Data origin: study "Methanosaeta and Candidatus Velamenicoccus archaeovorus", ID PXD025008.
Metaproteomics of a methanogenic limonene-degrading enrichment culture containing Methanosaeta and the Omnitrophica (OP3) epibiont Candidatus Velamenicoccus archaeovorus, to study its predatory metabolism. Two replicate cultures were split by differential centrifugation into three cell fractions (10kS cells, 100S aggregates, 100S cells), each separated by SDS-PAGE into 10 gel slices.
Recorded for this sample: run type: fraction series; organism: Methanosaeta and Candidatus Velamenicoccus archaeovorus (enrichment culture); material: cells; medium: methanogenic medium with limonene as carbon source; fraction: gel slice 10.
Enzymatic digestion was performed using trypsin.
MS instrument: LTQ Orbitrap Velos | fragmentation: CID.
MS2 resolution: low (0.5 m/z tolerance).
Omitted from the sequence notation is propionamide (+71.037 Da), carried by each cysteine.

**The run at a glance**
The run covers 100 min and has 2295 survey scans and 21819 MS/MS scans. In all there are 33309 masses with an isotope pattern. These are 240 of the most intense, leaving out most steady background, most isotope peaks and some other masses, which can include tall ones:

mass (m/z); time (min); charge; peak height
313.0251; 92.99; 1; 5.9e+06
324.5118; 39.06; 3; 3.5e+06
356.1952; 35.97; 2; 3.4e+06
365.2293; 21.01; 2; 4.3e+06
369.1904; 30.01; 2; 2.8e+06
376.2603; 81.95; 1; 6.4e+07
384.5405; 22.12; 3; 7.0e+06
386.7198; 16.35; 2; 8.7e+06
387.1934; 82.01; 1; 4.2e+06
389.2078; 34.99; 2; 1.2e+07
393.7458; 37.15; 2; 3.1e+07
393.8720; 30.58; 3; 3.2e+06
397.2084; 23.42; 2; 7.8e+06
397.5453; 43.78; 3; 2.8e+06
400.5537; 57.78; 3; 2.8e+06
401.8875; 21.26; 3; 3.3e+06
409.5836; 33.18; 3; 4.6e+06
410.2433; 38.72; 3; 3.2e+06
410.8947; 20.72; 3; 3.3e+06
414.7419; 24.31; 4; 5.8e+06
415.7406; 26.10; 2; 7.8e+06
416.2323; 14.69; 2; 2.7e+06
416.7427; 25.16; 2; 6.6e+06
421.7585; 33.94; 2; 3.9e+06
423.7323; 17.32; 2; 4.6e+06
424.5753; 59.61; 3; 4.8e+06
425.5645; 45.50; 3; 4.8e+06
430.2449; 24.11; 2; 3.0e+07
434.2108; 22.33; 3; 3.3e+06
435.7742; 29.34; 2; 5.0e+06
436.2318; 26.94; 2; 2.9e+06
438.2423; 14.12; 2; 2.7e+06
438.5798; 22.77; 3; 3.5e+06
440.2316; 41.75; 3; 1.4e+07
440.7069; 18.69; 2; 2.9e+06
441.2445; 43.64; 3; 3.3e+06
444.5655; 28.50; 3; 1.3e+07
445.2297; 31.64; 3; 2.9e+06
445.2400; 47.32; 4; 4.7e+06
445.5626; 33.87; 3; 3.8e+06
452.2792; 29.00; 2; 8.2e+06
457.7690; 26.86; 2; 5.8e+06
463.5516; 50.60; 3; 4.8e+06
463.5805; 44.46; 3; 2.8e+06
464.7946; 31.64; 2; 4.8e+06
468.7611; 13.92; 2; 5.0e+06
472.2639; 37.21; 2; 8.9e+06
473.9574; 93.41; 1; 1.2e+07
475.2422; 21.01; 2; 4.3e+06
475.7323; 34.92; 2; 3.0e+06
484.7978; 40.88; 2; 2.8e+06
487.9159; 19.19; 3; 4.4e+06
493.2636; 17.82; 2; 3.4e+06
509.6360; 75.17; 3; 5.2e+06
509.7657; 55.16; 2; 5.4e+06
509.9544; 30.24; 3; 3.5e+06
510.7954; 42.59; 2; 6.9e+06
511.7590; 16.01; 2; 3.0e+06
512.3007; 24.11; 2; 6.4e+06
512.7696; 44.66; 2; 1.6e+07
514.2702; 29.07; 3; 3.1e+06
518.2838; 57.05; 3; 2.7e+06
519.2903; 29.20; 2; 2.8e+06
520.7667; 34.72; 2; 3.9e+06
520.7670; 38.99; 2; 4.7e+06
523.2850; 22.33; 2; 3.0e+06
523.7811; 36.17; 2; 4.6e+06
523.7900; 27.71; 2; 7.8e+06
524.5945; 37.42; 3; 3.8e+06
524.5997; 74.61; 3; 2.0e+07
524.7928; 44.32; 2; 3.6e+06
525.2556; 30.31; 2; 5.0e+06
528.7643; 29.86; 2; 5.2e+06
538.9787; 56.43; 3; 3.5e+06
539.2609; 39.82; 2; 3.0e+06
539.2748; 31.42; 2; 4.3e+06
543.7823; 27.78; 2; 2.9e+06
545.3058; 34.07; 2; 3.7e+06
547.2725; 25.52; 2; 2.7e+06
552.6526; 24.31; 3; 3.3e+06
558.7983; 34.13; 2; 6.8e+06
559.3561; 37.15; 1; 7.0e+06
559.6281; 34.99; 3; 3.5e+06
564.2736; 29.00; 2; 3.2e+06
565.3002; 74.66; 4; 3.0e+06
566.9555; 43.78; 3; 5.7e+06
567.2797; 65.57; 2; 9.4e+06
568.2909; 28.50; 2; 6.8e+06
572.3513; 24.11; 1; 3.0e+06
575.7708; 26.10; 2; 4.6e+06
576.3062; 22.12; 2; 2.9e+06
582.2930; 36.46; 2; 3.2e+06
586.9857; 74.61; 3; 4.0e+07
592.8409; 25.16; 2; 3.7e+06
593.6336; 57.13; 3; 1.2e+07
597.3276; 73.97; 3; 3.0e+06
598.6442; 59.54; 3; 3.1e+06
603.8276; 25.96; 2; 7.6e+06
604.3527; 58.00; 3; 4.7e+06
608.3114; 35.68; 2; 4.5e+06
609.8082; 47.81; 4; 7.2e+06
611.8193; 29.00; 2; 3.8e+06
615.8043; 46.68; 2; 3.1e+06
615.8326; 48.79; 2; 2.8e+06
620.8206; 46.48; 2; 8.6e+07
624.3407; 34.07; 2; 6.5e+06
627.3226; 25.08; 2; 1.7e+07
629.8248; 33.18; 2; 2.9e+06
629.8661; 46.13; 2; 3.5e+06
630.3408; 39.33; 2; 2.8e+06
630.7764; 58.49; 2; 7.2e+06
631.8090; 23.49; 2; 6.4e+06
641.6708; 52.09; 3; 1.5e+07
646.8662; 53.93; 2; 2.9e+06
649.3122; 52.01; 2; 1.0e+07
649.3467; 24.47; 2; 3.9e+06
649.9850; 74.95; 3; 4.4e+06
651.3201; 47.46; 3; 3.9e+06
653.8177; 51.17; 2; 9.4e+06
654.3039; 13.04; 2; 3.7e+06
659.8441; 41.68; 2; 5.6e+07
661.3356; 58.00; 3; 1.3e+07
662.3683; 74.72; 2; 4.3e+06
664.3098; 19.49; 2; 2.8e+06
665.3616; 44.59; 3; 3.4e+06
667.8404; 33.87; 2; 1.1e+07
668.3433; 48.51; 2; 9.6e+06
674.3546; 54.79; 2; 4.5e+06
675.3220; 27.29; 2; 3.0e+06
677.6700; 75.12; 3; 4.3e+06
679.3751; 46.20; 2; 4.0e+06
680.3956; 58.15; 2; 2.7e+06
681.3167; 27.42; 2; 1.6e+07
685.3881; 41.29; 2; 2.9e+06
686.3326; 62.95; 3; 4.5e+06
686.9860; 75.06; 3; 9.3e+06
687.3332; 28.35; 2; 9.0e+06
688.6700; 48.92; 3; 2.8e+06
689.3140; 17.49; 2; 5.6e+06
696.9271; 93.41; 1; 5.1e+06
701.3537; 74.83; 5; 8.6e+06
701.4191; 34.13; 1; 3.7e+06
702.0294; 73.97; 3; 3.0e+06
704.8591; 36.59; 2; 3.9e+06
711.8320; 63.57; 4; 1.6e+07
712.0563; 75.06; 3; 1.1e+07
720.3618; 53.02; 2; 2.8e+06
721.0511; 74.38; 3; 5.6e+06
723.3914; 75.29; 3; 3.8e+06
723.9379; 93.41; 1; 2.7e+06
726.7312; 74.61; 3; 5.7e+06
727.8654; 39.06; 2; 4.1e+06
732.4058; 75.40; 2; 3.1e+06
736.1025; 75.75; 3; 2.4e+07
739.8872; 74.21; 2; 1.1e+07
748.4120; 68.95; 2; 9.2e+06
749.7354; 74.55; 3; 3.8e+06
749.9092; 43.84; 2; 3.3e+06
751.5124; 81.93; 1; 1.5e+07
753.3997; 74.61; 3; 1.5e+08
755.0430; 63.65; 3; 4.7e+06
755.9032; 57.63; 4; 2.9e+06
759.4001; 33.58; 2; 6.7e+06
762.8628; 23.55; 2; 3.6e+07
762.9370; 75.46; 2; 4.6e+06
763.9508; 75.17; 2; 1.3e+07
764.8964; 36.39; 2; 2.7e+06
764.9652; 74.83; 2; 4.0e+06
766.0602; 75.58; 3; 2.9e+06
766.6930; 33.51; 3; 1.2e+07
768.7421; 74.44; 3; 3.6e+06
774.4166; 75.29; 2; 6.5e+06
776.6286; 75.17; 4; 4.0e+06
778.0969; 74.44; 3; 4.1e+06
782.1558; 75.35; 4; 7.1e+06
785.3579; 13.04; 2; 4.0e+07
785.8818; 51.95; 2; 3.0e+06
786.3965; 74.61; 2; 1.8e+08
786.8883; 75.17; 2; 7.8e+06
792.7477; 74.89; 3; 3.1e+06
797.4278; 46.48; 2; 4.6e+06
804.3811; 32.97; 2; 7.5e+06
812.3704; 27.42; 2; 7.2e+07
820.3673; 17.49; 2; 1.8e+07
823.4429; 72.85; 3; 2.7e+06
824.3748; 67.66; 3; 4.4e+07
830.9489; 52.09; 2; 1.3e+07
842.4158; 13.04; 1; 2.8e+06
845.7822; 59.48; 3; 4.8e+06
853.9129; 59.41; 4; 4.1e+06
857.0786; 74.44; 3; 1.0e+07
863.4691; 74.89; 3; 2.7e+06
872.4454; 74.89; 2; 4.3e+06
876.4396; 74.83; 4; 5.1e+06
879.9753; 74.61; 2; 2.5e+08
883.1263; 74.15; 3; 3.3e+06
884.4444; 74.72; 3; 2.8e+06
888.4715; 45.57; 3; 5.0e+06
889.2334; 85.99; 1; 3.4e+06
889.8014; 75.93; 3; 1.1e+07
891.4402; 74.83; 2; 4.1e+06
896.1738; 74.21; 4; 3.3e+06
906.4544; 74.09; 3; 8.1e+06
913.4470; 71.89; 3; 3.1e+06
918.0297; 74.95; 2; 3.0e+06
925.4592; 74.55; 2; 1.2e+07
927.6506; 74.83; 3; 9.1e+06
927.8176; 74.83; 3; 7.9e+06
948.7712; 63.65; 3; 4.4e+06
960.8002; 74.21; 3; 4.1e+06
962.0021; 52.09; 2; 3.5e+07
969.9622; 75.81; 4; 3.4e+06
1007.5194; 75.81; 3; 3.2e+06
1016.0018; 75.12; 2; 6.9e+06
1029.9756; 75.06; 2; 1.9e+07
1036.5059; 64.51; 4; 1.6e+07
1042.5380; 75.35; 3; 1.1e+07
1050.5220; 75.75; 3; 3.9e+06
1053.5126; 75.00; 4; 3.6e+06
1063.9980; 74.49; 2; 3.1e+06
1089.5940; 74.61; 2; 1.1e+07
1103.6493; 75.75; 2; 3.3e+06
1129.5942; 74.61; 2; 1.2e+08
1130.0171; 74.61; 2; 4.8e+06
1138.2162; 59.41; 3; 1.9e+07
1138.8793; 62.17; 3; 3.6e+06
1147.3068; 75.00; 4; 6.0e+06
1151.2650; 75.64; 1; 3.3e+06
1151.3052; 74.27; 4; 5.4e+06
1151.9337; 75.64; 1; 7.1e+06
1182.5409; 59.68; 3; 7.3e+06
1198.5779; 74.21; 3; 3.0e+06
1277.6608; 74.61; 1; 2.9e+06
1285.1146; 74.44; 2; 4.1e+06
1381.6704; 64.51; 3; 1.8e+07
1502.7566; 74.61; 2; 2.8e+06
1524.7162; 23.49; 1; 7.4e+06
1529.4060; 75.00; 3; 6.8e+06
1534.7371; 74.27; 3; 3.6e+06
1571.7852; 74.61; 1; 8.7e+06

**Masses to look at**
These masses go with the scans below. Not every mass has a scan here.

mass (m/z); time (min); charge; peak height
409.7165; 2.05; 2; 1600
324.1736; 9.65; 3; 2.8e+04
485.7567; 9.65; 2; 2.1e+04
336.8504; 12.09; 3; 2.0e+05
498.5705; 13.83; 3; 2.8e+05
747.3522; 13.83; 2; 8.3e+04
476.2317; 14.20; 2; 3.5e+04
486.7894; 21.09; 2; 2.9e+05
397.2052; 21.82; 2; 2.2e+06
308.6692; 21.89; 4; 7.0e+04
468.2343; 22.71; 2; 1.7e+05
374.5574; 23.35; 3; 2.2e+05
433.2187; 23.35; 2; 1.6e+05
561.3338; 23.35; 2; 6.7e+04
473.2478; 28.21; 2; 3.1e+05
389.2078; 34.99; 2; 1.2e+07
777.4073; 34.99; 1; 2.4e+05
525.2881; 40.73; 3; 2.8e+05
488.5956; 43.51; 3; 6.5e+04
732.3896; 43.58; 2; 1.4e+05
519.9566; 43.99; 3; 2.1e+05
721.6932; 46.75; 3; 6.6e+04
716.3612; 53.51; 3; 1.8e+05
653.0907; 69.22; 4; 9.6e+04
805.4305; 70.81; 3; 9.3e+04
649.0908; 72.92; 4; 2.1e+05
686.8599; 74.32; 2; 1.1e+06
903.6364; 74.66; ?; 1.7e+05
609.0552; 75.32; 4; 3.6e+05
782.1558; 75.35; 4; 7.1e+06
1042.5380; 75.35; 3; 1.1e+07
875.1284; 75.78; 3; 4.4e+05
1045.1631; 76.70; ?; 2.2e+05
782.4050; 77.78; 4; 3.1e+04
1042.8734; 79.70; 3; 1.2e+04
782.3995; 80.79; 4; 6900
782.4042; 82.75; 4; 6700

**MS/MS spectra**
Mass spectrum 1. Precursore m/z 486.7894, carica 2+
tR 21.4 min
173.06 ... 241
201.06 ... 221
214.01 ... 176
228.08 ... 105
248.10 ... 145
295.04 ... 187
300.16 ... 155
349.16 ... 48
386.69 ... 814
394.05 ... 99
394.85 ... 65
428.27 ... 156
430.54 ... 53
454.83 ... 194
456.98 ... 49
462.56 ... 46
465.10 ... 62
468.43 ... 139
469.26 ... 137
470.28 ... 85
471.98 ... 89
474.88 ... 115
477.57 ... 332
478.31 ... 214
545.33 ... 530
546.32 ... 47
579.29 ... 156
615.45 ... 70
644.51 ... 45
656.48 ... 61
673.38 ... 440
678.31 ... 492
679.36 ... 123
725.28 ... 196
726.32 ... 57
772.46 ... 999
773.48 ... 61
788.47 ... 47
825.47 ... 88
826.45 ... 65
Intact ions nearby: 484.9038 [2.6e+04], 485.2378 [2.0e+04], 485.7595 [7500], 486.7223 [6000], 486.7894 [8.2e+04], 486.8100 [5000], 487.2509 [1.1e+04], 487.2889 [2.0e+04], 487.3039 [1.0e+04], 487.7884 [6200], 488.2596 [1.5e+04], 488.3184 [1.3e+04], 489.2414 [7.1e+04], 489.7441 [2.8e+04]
Fragment matches: 248.10 (y2) | 349.16 (y3) | 545.33 (y5) | 673.38 (y6) | 772.46 (y7) | 386.69 (y7++) | 201.06 (b2) | 300.16 (b3) | 428.27 (b4) | 725.28 (b7) | 826.45 (b8) | 656.48 (y6-NH3) | 173.06 (a2) | 477.57 (p-H2O++) | 546.32 (y5 isotope) | 726.32 (b7 isotope) | 773.48 (y7 isotope)
Best candidate: SIVQPVTTK
Conf.: 0.99

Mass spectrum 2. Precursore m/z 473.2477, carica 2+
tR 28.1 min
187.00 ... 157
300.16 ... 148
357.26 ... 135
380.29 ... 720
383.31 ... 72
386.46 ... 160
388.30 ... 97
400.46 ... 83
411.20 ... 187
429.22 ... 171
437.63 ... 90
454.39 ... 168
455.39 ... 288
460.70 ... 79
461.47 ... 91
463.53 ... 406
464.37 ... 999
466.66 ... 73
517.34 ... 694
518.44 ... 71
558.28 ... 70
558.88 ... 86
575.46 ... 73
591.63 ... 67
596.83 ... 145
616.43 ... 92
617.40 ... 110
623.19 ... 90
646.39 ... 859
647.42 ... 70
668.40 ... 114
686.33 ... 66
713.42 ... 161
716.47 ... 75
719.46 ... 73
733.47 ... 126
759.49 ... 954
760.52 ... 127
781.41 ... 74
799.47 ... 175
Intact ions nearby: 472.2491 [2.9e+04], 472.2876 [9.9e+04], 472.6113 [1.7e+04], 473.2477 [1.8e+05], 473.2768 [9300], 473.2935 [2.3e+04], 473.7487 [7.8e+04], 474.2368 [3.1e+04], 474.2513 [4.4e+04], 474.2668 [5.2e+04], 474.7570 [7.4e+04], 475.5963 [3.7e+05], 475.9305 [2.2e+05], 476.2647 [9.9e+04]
Fragment matches: 388.30 (y3) | 517.34 (y4) | 646.39 (y5) | 759.49 (y6) | 380.29 (y6++) | 187.00 (b2) | 300.16 (b3) | 429.22 (b4) | 558.28 (b5) | 686.33 (b6) | 799.47 (b7) | 411.20 (b4-H2O) | 668.40 (b6-H2O) | 781.41 (b7-H2O) | 464.37 (p-H2O++) | 518.44 (y4 isotope) | 647.42 (y5 isotope) | 760.52 (y6 isotope)
Best candidate: ADLEEQLK
Conf.: 0.99

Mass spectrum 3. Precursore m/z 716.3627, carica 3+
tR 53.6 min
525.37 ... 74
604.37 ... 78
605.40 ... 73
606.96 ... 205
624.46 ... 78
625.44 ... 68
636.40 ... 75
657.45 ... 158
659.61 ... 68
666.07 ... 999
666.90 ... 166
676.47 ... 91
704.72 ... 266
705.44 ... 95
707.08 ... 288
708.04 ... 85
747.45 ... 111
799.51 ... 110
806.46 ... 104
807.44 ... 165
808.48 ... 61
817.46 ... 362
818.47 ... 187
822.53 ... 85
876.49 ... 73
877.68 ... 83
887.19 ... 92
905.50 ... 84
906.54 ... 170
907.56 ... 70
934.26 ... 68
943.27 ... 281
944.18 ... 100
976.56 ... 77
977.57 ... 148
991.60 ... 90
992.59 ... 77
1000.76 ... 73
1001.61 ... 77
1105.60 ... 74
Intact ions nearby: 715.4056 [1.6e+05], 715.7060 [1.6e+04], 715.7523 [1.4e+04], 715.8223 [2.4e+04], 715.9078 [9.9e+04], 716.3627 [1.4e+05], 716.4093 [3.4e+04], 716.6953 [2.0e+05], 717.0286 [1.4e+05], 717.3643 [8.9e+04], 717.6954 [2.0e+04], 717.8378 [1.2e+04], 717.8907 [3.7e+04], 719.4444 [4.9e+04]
Fragment matches: 676.47 (y6) | 747.45 (y7) | 876.49 (y8) | 991.60 (y9) | 1105.60 (y10) | 666.07 (y12++) | 822.53 (y15++) | 943.27 (y17++) | 1000.76 (y18++) | 817.46 (b7) | 636.40 (b11++) | 877.68 (y16-H2O++) | 799.51 (b7-H2O) | 818.47 (b7 isotope)
Best candidate: FDLKDPTPQNDEAMTIAIK
Conf.: 0.99

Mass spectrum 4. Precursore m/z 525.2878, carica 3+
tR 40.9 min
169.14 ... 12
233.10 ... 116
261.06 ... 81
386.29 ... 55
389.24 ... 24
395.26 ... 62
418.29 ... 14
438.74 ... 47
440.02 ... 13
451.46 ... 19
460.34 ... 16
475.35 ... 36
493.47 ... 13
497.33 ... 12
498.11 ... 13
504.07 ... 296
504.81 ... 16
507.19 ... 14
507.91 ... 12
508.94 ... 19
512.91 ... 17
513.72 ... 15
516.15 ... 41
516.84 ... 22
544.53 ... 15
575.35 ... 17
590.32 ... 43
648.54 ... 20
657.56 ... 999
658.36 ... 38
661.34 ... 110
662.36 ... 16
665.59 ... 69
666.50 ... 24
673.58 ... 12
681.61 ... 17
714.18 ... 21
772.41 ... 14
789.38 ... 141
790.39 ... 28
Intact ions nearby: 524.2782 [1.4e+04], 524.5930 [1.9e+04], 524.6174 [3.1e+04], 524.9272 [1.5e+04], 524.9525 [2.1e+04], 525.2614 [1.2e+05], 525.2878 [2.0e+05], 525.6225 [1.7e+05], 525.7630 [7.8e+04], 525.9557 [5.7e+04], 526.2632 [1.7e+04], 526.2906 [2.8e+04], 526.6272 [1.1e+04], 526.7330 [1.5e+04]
Fragment matches: 657.56 (y12++) | 438.74 (y12+++) | 261.06 (b2) | 516.15 (b9++) | 233.10 (a2)
Best candidate: M(ox)IPEADKTELGIIK
Conf.: 0.99

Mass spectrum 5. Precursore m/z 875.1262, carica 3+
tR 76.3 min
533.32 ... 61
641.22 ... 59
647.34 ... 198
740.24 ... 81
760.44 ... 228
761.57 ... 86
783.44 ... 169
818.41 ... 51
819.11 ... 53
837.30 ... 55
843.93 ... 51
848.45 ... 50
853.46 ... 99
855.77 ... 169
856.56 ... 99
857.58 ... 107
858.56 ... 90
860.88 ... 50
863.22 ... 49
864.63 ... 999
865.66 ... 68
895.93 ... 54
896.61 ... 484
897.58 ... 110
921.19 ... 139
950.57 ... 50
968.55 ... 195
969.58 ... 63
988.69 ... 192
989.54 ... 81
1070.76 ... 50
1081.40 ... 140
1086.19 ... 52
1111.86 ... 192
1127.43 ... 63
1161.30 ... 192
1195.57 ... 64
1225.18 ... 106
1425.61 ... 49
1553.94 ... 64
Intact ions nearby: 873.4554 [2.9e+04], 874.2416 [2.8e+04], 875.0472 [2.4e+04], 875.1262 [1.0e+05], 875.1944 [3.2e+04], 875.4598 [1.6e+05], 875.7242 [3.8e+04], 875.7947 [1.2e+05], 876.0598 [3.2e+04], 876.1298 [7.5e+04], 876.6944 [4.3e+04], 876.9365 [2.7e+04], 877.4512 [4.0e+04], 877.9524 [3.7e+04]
Fragment matches: 533.32 (y4) | 647.34 (y5) | 760.44 (y6) | 988.69 (y8) | 864.63 (y15++) | 921.19 (y16++) | 1070.76 (y19++) | 1127.43 (y20++) | 783.44 (b8) | 896.61 (b9) | 818.41 (b16++) | 1111.86 (b21++) | 1161.30 (b22++) | 1225.18 (b23++) | 968.55 (y17-H2O++) | 761.57 (y6 isotope) | 897.58 (b9 isotope) | 989.54 (y8 isotope)
Best candidate: EAGLIDALIPGLEDEVLDINMVQR
Conf.: 0.90

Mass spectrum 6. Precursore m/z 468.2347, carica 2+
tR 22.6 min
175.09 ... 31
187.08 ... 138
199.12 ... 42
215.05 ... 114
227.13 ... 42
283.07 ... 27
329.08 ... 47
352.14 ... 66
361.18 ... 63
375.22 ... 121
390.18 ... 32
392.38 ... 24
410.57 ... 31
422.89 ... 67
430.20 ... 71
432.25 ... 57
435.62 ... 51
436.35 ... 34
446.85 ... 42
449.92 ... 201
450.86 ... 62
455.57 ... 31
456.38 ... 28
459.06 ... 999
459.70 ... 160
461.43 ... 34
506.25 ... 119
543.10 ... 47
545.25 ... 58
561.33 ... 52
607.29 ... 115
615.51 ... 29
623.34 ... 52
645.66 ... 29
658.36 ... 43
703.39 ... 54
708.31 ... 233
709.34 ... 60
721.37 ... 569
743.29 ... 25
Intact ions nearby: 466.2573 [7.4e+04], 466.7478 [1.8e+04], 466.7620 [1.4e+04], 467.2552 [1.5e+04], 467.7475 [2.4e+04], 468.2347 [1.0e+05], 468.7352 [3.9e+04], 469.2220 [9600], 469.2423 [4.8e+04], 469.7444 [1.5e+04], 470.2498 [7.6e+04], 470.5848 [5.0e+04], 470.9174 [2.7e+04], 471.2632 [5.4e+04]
Fragment matches: 175.09 (y1) | 375.22 (y3) | 506.25 (y4) | 607.29 (y5) | 721.37 (y6) | 361.18 (y6++) | 215.05 (b2) | 329.08 (b3) | 430.20 (b4) | 561.33 (b5) | 703.39 (y6-H2O) | 743.29 (b7-H2O) | 187.08 (a2) | 459.06 (p-H2O++)
Best candidate: DVNTMTVR
Conf.: 0.99

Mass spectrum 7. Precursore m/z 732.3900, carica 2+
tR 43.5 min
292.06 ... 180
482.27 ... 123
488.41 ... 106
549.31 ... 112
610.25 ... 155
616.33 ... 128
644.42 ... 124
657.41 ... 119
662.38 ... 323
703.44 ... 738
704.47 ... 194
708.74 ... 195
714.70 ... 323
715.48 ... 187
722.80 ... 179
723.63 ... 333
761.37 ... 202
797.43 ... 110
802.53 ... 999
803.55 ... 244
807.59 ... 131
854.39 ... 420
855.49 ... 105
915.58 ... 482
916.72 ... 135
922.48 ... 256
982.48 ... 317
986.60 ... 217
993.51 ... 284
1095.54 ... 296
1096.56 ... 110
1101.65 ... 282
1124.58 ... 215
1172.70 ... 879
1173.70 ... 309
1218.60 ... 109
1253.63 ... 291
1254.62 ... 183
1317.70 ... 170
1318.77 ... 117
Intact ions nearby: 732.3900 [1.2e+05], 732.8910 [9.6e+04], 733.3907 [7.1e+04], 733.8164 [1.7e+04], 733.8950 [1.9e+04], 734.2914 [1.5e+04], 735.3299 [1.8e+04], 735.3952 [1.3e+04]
Fragment matches: 488.41 (y4) | 616.33 (y5) | 703.44 (y6) | 802.53 (y7) | 915.58 (y8) | 986.60 (y9) | 1101.65 (y10) | 1172.70 (y11) | 292.06 (b2) | 549.31 (b5) | 662.38 (b6) | 761.37 (b7) | 1218.60 (b11) | 1317.70 (b12) | 644.42 (b6-H2O) | 723.63 (p-H2O++) | 704.47 (y6 isotope) | 803.55 (y7 isotope) | 916.72 (y8 isotope) | 1173.70 (y11 isotope) | 1318.77 (b12 isotope)
Best candidate: YQADAIVSQEIVK
Conf.: 0.99

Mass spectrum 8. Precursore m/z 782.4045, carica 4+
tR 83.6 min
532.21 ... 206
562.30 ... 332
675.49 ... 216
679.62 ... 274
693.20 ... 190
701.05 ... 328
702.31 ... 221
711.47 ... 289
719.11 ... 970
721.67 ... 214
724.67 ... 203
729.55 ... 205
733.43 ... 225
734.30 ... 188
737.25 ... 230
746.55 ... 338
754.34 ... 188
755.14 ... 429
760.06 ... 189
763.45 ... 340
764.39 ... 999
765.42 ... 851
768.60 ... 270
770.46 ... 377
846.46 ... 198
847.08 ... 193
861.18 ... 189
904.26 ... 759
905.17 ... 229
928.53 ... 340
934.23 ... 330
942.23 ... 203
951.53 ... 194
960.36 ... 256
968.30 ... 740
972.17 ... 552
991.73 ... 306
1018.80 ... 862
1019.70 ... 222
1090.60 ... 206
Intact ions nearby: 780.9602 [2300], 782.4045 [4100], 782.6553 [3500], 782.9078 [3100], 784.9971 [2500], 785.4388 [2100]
Fragment matches: 733.43 (y12++) | 846.46 (y14++) | 904.26 (y15++) | 968.30 (y16++) | 1018.80 (y17++) | 679.62 (y17+++) | 934.23 (y25+++) | 972.17 (y26+++) | 1090.60 (b11) | 768.60 (y6 or y20-H2O+++)
Best candidate: VLLYGTASADVTQDIIDLLNNQYKQDSK isolated at M+1
Conf.: 0.80

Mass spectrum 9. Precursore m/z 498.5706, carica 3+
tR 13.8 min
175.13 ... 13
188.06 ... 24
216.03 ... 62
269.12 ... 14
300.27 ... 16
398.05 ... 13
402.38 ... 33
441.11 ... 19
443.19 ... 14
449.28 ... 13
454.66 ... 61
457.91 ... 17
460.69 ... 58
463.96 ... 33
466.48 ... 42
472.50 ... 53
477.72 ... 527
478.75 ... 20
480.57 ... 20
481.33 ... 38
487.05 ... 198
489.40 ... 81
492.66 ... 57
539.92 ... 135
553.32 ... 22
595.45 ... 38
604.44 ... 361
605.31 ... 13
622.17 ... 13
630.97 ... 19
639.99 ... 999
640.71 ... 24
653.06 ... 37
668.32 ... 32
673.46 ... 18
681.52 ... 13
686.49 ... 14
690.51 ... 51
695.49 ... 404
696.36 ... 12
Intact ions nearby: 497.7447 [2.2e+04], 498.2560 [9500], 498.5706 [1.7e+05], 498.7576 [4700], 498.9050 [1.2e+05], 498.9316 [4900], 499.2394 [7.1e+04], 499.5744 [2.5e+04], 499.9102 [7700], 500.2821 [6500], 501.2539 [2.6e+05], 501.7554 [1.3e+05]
Fragment matches: 489.40 (y4) | 402.38 (y7++) | 466.48 (y8++) | 539.92 (y9++) | 604.44 (y10++) | 639.99 (y11++) | 690.51 (y12++) | 216.03 (b2) | 492.66 (p-H2O+++)
Best candidate: NTAEFQGEKNAER
Conf.: 0.99

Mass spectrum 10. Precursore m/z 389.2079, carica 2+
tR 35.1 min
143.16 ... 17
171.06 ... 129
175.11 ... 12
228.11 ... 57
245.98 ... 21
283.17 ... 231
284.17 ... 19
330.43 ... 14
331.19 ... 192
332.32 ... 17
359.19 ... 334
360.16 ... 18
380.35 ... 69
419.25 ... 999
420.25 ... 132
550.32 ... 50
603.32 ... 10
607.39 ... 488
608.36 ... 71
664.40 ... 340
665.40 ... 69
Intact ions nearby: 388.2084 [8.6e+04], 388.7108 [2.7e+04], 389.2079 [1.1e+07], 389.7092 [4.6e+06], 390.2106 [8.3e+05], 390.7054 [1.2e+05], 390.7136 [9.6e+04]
Fragment matches: 175.11 (y1) | 419.25 (y3) | 550.32 (y4) | 607.39 (y5) | 664.40 (y6) | 171.06 (b2) | 228.11 (b3) | 359.19 (b4) | 603.32 (b6) | 143.16 (a2) | 331.19 (a4) | 380.35 (p-H2O++) | 360.16 (b4 isotope) | 420.25 (y3 isotope) | 608.36 (y5 isotope) | 665.40 (y6 isotope)
Best candidate: LGGMPFR
Conf.: 0.99

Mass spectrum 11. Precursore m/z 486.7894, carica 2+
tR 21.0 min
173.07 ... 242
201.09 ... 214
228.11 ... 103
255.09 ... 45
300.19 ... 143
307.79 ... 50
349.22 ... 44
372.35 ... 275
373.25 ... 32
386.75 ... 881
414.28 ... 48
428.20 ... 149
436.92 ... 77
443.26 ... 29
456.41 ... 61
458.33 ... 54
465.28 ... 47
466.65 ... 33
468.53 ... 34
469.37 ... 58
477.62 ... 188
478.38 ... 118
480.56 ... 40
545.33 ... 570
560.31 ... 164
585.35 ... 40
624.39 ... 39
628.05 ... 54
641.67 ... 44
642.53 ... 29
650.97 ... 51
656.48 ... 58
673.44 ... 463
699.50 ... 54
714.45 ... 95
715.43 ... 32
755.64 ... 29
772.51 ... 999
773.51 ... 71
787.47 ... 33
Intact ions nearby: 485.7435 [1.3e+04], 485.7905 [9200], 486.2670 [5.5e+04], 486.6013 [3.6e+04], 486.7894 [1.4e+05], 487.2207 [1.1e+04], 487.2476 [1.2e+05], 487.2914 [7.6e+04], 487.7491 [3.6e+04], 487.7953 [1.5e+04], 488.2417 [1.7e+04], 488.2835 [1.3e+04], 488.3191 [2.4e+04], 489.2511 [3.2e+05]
Same precursor as scan 1 and at about the same time. Shared peaks include scan 1's b2, b3, b4, y3, y5, y6, y7 and y7++.
Fragment matches: 349.22 (y3) | 545.33 (y5) | 673.44 (y6) | 772.51 (y7) | 386.75 (y7++) | 443.26 (y8++) | 201.09 (b2) | 300.19 (b3) | 428.20 (b4) | 624.39 (b6) | 173.07 (a2) | 477.62 (p-H2O++) | 773.51 (y7 isotope)
Best candidate: SIVQPVTTK
Conf.: 0.99

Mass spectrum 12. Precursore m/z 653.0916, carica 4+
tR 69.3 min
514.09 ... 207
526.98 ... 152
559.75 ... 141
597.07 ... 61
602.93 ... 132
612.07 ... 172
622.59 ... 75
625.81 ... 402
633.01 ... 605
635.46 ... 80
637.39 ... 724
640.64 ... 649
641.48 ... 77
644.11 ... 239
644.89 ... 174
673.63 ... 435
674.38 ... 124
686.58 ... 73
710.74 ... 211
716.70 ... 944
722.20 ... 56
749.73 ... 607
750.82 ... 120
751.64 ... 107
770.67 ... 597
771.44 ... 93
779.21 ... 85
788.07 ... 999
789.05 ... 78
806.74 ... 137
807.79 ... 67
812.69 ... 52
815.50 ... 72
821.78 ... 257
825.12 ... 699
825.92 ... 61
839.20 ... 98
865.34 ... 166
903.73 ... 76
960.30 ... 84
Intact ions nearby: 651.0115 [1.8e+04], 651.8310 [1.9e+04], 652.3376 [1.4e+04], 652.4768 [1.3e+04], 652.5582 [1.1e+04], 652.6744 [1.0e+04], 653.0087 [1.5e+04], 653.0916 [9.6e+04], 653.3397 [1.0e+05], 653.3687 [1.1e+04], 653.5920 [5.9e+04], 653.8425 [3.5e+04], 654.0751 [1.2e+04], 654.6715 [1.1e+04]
Fragment matches: 674.38 (y5) | 622.59 (y10++) | 722.20 (y13++) | 770.67 (y14++) | 514.09 (y14+++) | 839.20 (y15++) | 559.75 (y15+++) | 903.73 (y16++) | 602.93 (y16+++) | 960.30 (y17++) | 640.64 (y17+++) | 673.63 (y18+++) | 716.70 (y19+++) | 749.73 (y20+++) | 788.07 (y21+++ or b15-H2O++)
Best candidate: M(ox)TDVEVIEHPGAALIVPFLDRDR
Conf.: 0.75

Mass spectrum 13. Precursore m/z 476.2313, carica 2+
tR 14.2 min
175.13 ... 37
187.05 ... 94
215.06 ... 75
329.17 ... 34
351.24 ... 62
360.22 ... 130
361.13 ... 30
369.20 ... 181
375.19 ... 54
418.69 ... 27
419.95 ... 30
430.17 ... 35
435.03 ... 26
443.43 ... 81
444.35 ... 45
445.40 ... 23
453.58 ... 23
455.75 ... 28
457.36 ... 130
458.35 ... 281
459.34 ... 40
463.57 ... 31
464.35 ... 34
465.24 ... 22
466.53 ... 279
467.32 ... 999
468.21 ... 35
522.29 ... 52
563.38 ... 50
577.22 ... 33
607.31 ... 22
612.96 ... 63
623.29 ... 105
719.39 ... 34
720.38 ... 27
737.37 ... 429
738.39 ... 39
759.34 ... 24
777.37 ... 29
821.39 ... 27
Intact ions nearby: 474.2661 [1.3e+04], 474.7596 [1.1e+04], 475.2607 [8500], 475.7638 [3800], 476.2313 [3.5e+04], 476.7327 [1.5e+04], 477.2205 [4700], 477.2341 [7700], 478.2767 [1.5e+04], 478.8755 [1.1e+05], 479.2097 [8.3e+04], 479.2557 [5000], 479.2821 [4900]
Against scan 6, this peptide measures about 15.99 Da heavier. Recurring here: scan 6's b2, b3, b4, y1 and y3. Moved by the same mass, divided by the ion's charge: that scan's b5 to 577.22, y4 to 522.29, y5 to 623.29, y6 to 737.37, y6++ to 369.20.
Fragment matches: 175.13 (y1) | 375.19 (y3) | 522.29 (y4) | 623.29 (y5) | 737.37 (y6) | 369.20 (y6++) | 418.69 (y7++) | 215.06 (b2) | 329.17 (b3) | 430.17 (b4) | 577.22 (b5) | 777.37 (b7) | 719.39 (y6-H2O) | 360.22 (y6-H2O++) | 759.34 (b7-H2O) | 187.05 (a2) | 467.32 (p-H2O++) | 738.39 (y6 isotope)
Best candidate: DVNTM(ox)TVR
Conf.: 0.99

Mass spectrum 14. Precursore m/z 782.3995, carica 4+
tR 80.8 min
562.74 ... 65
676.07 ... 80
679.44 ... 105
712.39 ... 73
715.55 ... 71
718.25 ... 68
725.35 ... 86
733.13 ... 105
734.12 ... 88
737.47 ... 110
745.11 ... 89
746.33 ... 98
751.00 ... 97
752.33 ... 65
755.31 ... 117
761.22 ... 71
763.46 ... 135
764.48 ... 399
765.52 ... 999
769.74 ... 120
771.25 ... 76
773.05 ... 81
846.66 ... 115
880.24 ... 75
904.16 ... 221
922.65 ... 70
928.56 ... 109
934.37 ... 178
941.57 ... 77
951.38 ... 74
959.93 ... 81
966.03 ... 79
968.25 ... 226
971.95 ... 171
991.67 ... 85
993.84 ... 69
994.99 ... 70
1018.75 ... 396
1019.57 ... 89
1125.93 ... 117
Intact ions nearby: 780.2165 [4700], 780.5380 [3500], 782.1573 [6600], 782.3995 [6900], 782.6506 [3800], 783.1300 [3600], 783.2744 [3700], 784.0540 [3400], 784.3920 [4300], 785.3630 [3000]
Fragment matches: 562.74 (y9++) | 676.07 (y11++) | 846.66 (y14++) | 904.16 (y15++) | 1018.75 (y17++) | 1125.93 (y19++) | 991.67 (b10)
Best candidate: VLLYGTASADVTQ(deam)DIIDLLNNQYKQDSK
Conf.: 0.40
Other possibilities: VLLYGTASADVTQDIIDLLNN(deam)QYKQDSK, 0.10; VLLYGTASADVTQDIIDLLN(deam)NQYKQDSK, 0.10; VLLYGTASADVTQDIIDLLNNQYKQDSK isolated at M+1, 0.05

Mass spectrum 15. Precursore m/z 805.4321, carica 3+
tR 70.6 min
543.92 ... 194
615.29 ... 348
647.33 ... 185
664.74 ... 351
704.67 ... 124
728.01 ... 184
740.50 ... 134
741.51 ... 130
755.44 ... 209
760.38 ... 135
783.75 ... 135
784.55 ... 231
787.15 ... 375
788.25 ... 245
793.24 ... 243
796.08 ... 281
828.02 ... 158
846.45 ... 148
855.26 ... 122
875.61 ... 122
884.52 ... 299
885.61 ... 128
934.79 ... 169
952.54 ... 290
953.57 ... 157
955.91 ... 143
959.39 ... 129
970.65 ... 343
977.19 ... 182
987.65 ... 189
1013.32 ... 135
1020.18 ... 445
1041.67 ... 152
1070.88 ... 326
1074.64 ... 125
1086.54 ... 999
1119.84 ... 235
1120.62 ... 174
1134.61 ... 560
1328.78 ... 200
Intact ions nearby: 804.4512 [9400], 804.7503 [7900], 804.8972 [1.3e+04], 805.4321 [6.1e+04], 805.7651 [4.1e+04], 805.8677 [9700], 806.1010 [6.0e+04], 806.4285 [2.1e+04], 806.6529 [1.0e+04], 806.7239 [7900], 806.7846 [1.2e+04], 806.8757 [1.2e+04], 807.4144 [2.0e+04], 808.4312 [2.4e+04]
Fragment matches: 647.33 (y5) | 760.38 (y6) | 1086.54 (y9) | 543.92 (y9++) | 987.65 (b10) | 615.29 (b12++) | 1328.78 (b13) | 664.74 (b13++) | 828.02 (b16++) | 884.52 (b17++) | 977.19 (b19++) | 1041.67 (b20++) | 1134.61 (b21++) | 875.61 (b17-H2O++) | 755.44 (a8)
Best candidate: RGIANVATGFLEVPQTIGQEWK
Conf.: 0.90

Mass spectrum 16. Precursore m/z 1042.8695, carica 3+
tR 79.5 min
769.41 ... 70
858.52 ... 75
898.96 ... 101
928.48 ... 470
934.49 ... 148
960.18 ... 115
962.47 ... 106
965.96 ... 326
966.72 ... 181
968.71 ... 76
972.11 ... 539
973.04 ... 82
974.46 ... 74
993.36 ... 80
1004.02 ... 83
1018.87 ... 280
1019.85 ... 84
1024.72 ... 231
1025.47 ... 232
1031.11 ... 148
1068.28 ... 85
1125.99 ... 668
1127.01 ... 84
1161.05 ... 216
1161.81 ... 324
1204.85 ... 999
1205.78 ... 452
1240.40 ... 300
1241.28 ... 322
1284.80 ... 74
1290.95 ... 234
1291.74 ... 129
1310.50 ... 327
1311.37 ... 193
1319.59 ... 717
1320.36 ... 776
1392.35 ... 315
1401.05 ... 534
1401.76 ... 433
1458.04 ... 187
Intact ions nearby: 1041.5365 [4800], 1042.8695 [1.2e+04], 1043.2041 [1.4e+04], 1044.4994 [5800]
Fragment matches: 968.71 (y16++) | 1018.87 (y17++) | 1125.99 (y19++) | 1161.81 (y20++) | 1204.85 (y21++) | 1240.40 (y22++) | 1290.95 (y23++) | 1319.59 (y24++) | 1401.05 (y25++) | 934.49 (y25+++) | 1458.04 (y26++) | 972.11 (y26+++) | 858.52 (b9-H2O) | 974.46 (b10-NH3) | 993.36 (b19-H2O++ or y8-NH3)
Best candidate: VLLYGTASADVTQ(deam)DIIDLLNNQYKQDSK
Conf.: 0.60
Other possibilities: VLLYGTASADVTQDIIDLLNNQYKQDSK isolated at M+1, 0.05; VLLYGTASADVTQDIIDLLN(deam)NQYKQDSK, 0.05; VLLYGTASADVTQDIIDLLNN(deam)QYKQDSK, 0.05

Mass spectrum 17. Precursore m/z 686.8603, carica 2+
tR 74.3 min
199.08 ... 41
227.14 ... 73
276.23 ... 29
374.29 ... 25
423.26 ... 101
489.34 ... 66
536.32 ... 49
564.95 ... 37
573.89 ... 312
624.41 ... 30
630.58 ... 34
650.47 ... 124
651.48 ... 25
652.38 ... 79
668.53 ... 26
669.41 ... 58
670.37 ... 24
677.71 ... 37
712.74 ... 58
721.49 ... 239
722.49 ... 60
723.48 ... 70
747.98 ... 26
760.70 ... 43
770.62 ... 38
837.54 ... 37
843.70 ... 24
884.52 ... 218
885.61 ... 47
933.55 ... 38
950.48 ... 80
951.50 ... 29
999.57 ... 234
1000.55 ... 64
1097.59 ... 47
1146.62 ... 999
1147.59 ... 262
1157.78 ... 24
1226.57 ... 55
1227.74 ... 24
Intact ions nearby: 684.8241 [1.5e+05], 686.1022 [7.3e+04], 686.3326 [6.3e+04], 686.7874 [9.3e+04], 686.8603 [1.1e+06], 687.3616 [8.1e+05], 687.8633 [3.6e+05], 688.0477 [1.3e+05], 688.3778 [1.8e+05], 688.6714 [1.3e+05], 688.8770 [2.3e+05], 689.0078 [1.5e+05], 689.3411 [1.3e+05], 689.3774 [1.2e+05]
Fragment matches: 276.23 (y2) | 423.26 (y3) | 536.32 (y4) | 650.47 (y5) | 721.49 (y6) | 884.52 (y7) | 999.57 (y8) | 1146.62 (y9) | 573.89 (y9++) | 630.58 (y10++) | 227.14 (b2) | 374.29 (b3) | 489.34 (b4) | 652.38 (b5) | 723.48 (b6) | 837.54 (b7) | 950.48 (b8) | 1097.59 (b9) | 1226.57 (b10) | 933.55 (b8-NH3) | 624.41 (a5) | 651.48 (y5 isotope) | 722.49 (y6 isotope) | 885.61 (y7 isotope) | 951.50 (b8 isotope) | 1000.55 (y8 isotope) | 1147.59 (y9 isotope) | 1227.74 (b10 isotope)
Best candidate: LIFDYANLFEK
Conf.: 0.99

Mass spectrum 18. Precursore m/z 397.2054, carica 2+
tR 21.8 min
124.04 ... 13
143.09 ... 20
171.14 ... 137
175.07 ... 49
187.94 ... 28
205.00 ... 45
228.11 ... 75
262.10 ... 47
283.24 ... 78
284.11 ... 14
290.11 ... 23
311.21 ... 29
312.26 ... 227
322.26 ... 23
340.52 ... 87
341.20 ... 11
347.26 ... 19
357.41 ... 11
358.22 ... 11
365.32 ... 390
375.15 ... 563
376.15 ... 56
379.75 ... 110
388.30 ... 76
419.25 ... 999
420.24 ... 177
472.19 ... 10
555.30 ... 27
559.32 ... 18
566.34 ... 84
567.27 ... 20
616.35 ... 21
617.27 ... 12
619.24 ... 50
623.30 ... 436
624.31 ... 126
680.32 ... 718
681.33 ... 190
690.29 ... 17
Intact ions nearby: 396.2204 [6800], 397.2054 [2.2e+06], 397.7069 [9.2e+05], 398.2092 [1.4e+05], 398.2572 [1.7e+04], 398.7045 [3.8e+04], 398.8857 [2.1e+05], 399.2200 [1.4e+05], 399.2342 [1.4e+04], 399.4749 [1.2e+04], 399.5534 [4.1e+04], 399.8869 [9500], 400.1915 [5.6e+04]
Compared with scan 10, the neutral mass is about 16.00 Da heavier. Recurring here: scan 10's b2, b3, y1 and y3. Moved by the same mass: scan 10's b4 to 375.15, b6 to 619.24, y4 to 566.34, y5 to 623.30, y6 to 680.32.
Fragment matches: 175.07 (y1) | 322.26 (y2) | 419.25 (y3) | 566.34 (y4) | 623.30 (y5) | 312.26 (y5++) | 680.32 (y6) | 340.52 (y6++) | 171.14 (b2) | 228.11 (b3) | 375.15 (b4) | 472.19 (b5) | 619.24 (b6) | 143.09 (a2) | 388.30 (p-H2O++) | 376.15 (b4 isotope) | 420.24 (y3 isotope) | 567.27 (y4 isotope) | 624.31 (y5 isotope) | 681.33 (y6 isotope)
Best candidate: LGGM(ox)PFR
Conf.: 0.99

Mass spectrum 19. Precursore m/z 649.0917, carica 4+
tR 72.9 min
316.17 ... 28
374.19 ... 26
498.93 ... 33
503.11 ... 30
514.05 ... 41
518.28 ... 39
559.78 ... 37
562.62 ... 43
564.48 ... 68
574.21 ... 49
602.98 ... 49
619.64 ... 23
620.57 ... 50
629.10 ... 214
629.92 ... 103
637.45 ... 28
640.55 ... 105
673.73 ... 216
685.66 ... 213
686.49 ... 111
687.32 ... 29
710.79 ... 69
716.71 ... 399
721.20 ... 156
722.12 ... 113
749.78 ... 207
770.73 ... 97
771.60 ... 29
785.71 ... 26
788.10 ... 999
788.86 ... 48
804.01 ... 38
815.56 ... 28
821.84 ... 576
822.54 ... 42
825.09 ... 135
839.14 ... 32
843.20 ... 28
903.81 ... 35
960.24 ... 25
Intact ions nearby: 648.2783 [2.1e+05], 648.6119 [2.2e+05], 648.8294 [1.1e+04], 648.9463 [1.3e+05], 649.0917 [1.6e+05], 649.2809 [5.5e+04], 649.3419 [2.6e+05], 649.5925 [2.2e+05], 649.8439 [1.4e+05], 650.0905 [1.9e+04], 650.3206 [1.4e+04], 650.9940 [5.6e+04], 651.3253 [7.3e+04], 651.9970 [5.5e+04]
Fragment matches: 821.84 (y6) | 903.81 (y16++) | 673.73 (y18+++) | 716.71 (y19+++) | 749.78 (y20+++) | 788.10 (y21+++) | 640.55 (b12++) | 770.73 (y14++ or b7-H2O)
Best candidate: MTDVEVIEHPGAALIVPFLDRDR
Conf.: 0.98

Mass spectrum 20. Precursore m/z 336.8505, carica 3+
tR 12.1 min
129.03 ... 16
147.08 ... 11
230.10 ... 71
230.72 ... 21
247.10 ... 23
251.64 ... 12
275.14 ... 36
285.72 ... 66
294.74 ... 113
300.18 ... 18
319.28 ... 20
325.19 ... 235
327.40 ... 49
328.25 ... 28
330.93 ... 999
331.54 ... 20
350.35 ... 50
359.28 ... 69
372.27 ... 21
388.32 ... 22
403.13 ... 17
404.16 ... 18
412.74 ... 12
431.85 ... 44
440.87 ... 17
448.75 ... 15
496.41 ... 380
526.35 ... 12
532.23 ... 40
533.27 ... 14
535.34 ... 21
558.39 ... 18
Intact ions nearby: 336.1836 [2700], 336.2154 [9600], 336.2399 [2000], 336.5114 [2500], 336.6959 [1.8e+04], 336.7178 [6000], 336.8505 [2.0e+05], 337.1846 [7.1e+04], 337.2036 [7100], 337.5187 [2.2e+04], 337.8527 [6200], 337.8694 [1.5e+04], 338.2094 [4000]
Fragment matches: 388.32 (y3) | 230.10 (y4++) | 294.74 (y5++) | 532.23 (b4-H2O) | 330.93 (p-H2O+++) | 533.27 (b4-H2O isotope)
Best candidate: QYEEAIKK
Conf.: 0.99

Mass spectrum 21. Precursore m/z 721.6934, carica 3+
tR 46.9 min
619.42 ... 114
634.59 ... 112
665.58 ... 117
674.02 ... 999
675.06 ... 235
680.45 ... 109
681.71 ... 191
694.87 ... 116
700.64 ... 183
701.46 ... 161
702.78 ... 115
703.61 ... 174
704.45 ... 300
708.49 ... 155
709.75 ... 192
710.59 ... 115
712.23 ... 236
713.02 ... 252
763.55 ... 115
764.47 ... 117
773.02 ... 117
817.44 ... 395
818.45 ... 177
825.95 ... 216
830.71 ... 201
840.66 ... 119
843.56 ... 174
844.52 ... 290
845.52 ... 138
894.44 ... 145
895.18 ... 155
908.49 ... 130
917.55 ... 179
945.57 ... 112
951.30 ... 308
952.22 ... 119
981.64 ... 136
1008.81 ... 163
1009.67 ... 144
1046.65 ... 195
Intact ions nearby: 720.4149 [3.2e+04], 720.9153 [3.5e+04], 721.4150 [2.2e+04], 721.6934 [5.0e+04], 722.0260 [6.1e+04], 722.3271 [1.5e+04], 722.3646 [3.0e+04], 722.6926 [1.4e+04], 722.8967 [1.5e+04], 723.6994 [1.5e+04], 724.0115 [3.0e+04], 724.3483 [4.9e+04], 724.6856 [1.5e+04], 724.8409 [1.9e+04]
Relative to scan 3, the neutral mass is about 15.99 Da heavier. The peaks in common include that scan's b7. Shifted by that mass, divided by the ion's charge: scan 3's y7 to 763.55, y12++ to 674.02, y15++ to 830.71, y17++ to 951.30.
Fragment matches: 763.55 (y7) | 674.02 (y12++) | 773.02 (y14++) | 830.71 (y15++) | 894.44 (y16++) | 951.30 (y17++) | 619.42 (b5) | 817.44 (b7) | 1008.81 (y18++ or b18++) | 818.45 (b7 isotope)
Best candidate: FDLKDPTPQNDEAM(ox)TIAIK
Conf.: 0.90

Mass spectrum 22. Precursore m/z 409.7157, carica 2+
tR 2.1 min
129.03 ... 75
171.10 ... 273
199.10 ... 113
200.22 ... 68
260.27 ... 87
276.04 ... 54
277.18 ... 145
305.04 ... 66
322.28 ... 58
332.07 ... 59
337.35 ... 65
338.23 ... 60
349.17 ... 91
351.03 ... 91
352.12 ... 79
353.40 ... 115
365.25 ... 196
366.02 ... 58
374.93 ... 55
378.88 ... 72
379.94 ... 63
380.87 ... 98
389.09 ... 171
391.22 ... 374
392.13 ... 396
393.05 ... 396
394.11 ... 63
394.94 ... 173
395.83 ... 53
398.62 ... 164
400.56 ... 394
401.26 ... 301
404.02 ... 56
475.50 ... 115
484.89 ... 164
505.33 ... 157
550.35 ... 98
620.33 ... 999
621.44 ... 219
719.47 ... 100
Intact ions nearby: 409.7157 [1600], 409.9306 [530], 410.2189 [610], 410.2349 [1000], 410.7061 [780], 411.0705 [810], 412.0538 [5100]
Fragment matches: 276.04 (y2) | 505.33 (y4) | 620.33 (y5) | 719.47 (y6) | 199.10 (b2) | 129.03 (y1-H2O) | 171.10 (a2) | 400.56 (p-H2O++) | 621.44 (y5 isotope)
Best candidate: VVDTQEK
Conf.: 0.85

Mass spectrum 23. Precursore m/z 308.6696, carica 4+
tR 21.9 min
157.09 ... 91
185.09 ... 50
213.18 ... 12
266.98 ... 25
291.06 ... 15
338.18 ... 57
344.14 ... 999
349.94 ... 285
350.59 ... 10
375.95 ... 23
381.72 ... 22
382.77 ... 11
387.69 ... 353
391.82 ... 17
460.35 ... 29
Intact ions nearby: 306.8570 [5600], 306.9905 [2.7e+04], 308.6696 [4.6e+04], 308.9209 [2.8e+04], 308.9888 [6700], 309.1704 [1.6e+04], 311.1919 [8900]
Fragment matches: 460.35 (y7++) | 349.94 (y8+++) | 387.69 (y9+++) | 185.09 (b2) | 157.09 (a2 or y1-H2O)
Best candidate: ALQHEIDHLR
Conf.: 0.99

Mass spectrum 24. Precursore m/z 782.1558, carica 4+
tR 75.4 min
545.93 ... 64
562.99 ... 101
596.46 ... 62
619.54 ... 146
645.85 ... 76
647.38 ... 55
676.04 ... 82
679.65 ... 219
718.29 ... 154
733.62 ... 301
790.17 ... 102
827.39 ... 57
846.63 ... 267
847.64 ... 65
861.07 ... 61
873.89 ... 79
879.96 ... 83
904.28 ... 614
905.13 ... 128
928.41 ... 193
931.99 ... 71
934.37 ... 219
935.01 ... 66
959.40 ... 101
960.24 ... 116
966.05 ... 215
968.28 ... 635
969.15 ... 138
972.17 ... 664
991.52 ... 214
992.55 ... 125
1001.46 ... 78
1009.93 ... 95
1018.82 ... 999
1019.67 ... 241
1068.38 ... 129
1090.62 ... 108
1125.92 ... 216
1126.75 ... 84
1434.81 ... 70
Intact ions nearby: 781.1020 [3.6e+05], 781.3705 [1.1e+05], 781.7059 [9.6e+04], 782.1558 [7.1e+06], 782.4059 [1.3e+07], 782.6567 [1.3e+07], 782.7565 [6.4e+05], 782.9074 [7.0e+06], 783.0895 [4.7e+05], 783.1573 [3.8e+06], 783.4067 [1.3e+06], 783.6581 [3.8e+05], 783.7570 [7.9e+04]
Fragment matches: 562.99 (y9++) | 676.04 (y11++) | 733.62 (y12++) | 790.17 (y13++) | 846.63 (y14++) | 904.28 (y15++) | 968.28 (y16++) | 645.85 (y16+++) | 1018.82 (y17++) | 679.65 (y17+++) | 1068.38 (y18++) | 1125.92 (y19++) | 827.39 (y22+++) | 861.07 (y23+++) | 934.37 (y25+++) | 972.17 (y26+++) | 647.38 (b6) | 991.52 (b10) | 1090.62 (b11) | 545.93 (b11++) | 596.46 (b12++) | 1434.81 (b14) | 1001.46 (b19++) | 619.54 (y10++ or a6) | 718.29 (b7 or b14++) | 992.55 (b10 isotope)
Best candidate: VLLYGTASADVTQDIIDLLNNQYKQDSK
Conf.: 0.99

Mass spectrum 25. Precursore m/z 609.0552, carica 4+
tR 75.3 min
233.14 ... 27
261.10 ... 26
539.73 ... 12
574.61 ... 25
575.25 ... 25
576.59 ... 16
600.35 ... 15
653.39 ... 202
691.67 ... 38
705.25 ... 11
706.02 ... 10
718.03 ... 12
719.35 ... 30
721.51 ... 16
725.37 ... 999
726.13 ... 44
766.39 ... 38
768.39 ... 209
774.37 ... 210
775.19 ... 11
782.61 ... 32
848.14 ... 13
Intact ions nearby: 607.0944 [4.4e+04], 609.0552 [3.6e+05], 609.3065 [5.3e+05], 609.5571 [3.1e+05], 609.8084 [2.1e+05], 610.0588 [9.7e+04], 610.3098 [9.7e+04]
Fragment matches: 574.61 (y5) | 691.67 (y17+++) | 725.37 (y18+++) | 774.37 (y19+++) | 261.10 (b2) | 768.39 (y19-H2O+++) | 782.61 (b13-H2O++) | 233.14 (a2) | 653.39 (y16+++ or b11-H2O++)
Best candidate: LFTDDRLYADIEEMFADLKK
Conf.: 0.90

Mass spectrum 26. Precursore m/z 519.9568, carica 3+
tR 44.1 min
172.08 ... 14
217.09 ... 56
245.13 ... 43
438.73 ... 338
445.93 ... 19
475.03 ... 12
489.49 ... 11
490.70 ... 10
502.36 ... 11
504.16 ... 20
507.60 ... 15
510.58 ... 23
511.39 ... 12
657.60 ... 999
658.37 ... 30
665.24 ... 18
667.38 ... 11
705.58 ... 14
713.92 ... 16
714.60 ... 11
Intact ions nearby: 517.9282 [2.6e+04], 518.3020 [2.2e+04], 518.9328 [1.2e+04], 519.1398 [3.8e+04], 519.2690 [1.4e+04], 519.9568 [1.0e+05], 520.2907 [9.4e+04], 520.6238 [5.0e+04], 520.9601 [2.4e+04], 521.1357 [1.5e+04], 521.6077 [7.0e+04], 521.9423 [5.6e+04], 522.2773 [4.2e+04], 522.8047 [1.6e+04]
Relative to scan 4, this peptide measures about 15.99 Da lighter. The peaks in common include scan 4's y12++ and y12+++. Moved by the same mass: scan 4's b2 to 245.13.
Fragment matches: 657.60 (y12++) | 438.73 (y12+++) | 245.13 (b2) | 217.09 (a2)
Best candidate: MIPEADKTELGIIK
Conf.: 0.60

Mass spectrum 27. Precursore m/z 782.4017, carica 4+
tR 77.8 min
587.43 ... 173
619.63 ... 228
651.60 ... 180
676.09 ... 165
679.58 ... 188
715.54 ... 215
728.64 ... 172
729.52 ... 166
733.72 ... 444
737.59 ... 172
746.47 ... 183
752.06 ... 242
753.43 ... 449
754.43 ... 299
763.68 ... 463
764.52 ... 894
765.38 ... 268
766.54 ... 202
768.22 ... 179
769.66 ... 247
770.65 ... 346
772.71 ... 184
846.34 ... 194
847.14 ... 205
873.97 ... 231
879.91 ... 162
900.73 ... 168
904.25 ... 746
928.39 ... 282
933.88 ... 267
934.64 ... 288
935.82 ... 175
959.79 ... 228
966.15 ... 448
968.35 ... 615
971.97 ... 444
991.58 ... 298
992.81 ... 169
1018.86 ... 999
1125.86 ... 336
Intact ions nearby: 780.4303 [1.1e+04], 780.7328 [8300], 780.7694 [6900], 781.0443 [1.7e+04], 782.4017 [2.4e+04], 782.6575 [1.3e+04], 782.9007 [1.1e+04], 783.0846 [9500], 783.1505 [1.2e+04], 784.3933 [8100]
Fragment matches: 768.22 (y6) | 847.14 (y14++) | 904.25 (y15++) | 968.35 (y16++) | 1018.86 (y17++) | 934.64 (y25+++) | 991.58 (b10) | 1125.86 (y19++ or y9)
Best candidate: VLLYGTASADVTQDIIDLLN(deam)NQYKQDSK
Conf.: 0.30
Other possibilities: VLLYGTASADVTQDIIDLLNN(deam)QYKQDSK, 0.30; VLLYGTASADVTQDIIDLLNNQ(deam)YKQDSK, 0.10; VLLYGTASADVTQDIIDLLNNQYKQ(deam)DSK, 0.10
The site of the modification is ambiguous.

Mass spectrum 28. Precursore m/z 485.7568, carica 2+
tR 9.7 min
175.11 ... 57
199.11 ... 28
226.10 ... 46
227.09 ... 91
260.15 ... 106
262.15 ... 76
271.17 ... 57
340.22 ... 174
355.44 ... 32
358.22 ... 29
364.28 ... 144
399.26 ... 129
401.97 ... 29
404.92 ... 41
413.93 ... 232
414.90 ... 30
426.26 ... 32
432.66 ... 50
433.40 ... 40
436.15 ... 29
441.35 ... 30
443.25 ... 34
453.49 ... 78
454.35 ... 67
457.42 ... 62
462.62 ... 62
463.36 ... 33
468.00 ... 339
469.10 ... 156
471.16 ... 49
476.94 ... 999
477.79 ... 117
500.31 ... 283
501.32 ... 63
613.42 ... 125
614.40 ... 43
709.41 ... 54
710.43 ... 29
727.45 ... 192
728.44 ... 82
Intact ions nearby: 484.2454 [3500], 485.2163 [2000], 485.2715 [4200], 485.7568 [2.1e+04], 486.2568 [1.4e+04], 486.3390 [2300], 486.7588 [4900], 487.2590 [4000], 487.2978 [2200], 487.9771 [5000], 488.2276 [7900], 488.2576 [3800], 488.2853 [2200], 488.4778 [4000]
Fragment matches: 175.11 (y1) | 262.15 (y2) | 399.26 (y3) | 500.31 (y4) | 613.42 (y5) | 727.45 (y6) | 364.28 (y6++) | 413.93 (y7++) | 457.42 (y8++) | 358.22 (b4) | 471.16 (b5) | 226.10 (b3-H2O) | 340.22 (b4-H2O) | 476.94 (p-H2O++) | 501.32 (y4 isotope) | 614.40 (y5 isotope) | 728.44 (y6 isotope)
Best candidate: GSVNLTHSR
Conf.: 0.99

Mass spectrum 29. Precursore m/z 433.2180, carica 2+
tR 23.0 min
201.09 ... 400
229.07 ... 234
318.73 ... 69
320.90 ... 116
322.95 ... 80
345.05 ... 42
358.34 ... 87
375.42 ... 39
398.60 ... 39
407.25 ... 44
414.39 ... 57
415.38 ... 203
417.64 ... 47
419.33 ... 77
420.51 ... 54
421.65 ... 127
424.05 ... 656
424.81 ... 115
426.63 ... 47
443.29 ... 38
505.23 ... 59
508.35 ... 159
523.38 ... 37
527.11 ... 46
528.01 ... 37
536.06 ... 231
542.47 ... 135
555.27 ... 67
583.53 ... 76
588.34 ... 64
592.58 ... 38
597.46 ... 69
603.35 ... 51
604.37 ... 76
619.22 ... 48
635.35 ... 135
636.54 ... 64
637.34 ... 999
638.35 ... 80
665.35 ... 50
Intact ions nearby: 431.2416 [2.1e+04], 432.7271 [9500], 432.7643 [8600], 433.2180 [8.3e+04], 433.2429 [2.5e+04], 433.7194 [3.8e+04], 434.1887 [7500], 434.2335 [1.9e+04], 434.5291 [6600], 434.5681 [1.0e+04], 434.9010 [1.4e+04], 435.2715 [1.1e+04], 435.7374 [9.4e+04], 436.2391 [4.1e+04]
Fragment matches: 407.25 (y3) | 508.35 (y4) | 637.34 (y5) | 229.07 (b2) | 358.34 (b3) | 604.37 (b5-H2O) | 201.09 (a2) | 424.05 (p-H2O++) | 638.35 (y5 isotope)
Best candidate: DIETYPK
Conf.: 0.95

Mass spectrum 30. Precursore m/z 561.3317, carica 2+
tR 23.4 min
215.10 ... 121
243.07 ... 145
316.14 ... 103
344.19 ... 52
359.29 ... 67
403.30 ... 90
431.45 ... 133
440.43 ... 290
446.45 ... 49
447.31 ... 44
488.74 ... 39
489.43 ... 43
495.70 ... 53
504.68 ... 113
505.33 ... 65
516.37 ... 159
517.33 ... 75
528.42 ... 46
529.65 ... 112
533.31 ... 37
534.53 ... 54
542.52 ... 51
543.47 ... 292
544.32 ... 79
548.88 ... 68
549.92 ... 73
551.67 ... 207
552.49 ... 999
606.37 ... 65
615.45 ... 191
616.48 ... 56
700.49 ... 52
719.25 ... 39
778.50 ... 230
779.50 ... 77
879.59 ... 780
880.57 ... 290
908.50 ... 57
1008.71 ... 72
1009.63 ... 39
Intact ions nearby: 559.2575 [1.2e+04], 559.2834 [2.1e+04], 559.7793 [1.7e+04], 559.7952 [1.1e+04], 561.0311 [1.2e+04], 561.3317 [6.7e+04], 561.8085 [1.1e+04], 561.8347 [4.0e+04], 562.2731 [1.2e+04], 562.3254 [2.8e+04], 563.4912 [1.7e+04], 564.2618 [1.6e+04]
Fragment matches: 403.30 (y4) | 516.37 (y5) | 615.45 (y6) | 778.50 (y7) | 879.59 (y8) | 440.43 (y8++) | 1008.71 (y9) | 504.68 (y9++) | 243.07 (b2) | 344.19 (b3) | 606.37 (b5) | 431.45 (y8-H2O++) | 215.10 (a2) | 316.14 (a3) | 552.49 (p-H2O++) | 517.33 (y5 isotope) | 616.48 (y6 isotope) | 779.50 (y7 isotope) | 880.57 (y8 isotope) | 1009.63 (y9 isotope)
Best candidate: IETYVIAGKK
Conf.: 0.99

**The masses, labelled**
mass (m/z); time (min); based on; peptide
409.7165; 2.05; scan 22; VVDTQEK
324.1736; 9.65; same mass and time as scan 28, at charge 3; GSVNLTHSR
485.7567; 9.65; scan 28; GSVNLTHSR
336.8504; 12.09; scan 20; QYEEAIKK
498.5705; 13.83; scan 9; NTAEFQGEKNAER
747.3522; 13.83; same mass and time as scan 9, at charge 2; NTAEFQGEKNAER
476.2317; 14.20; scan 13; DVNTM(ox)TVR
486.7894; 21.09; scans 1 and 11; SIVQPVTTK
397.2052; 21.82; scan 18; LGGM(ox)PFR
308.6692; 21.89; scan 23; ALQHEIDHLR
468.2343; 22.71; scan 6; DVNTMTVR
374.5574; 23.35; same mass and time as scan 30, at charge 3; IETYVIAGKK
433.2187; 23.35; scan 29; DIETYPK
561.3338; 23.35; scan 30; IETYVIAGKK
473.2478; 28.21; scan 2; ADLEEQLK
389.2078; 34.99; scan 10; LGGMPFR
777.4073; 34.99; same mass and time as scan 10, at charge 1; LGGMPFR
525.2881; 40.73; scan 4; M(ox)IPEADKTELGIIK
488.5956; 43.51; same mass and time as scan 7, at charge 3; YQADAIVSQEIVK
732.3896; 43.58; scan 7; YQADAIVSQEIVK
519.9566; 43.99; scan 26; MIPEADKTELGIIK (uncertain)
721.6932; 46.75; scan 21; FDLKDPTPQNDEAM(ox)TIAIK
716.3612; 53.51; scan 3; FDLKDPTPQNDEAMTIAIK
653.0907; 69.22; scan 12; M(ox)TDVEVIEHPGAALIVPFLDRDR (uncertain)
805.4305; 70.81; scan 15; RGIANVATGFLEVPQTIGQEWK
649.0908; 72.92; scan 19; MTDVEVIEHPGAALIVPFLDRDR
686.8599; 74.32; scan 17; LIFDYANLFEK
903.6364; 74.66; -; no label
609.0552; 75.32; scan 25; LFTDDRLYADIEEMFADLKK
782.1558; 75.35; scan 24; VLLYGTASADVTQDIIDLLNNQYKQDSK
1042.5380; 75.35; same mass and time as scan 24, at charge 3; VLLYGTASADVTQDIIDLLNNQYKQDSK
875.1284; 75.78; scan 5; EAGLIDALIPGLEDEVLDINMVQR
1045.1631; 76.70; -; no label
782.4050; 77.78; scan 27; VLLYGTASADVTQDIIDLLN(deam)NQYKQDSK (only a guess)
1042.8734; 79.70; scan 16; VLLYGTASADVTQ(deam)DIIDLLNNQYKQDSK (uncertain)
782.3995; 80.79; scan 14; VLLYGTASADVTQ(deam)DIIDLLNNQYKQDSK (only a guess)
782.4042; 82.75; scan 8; VLLYGTASADVTQDIIDLLNNQYKQDSK isolated at M+1 (uncertain)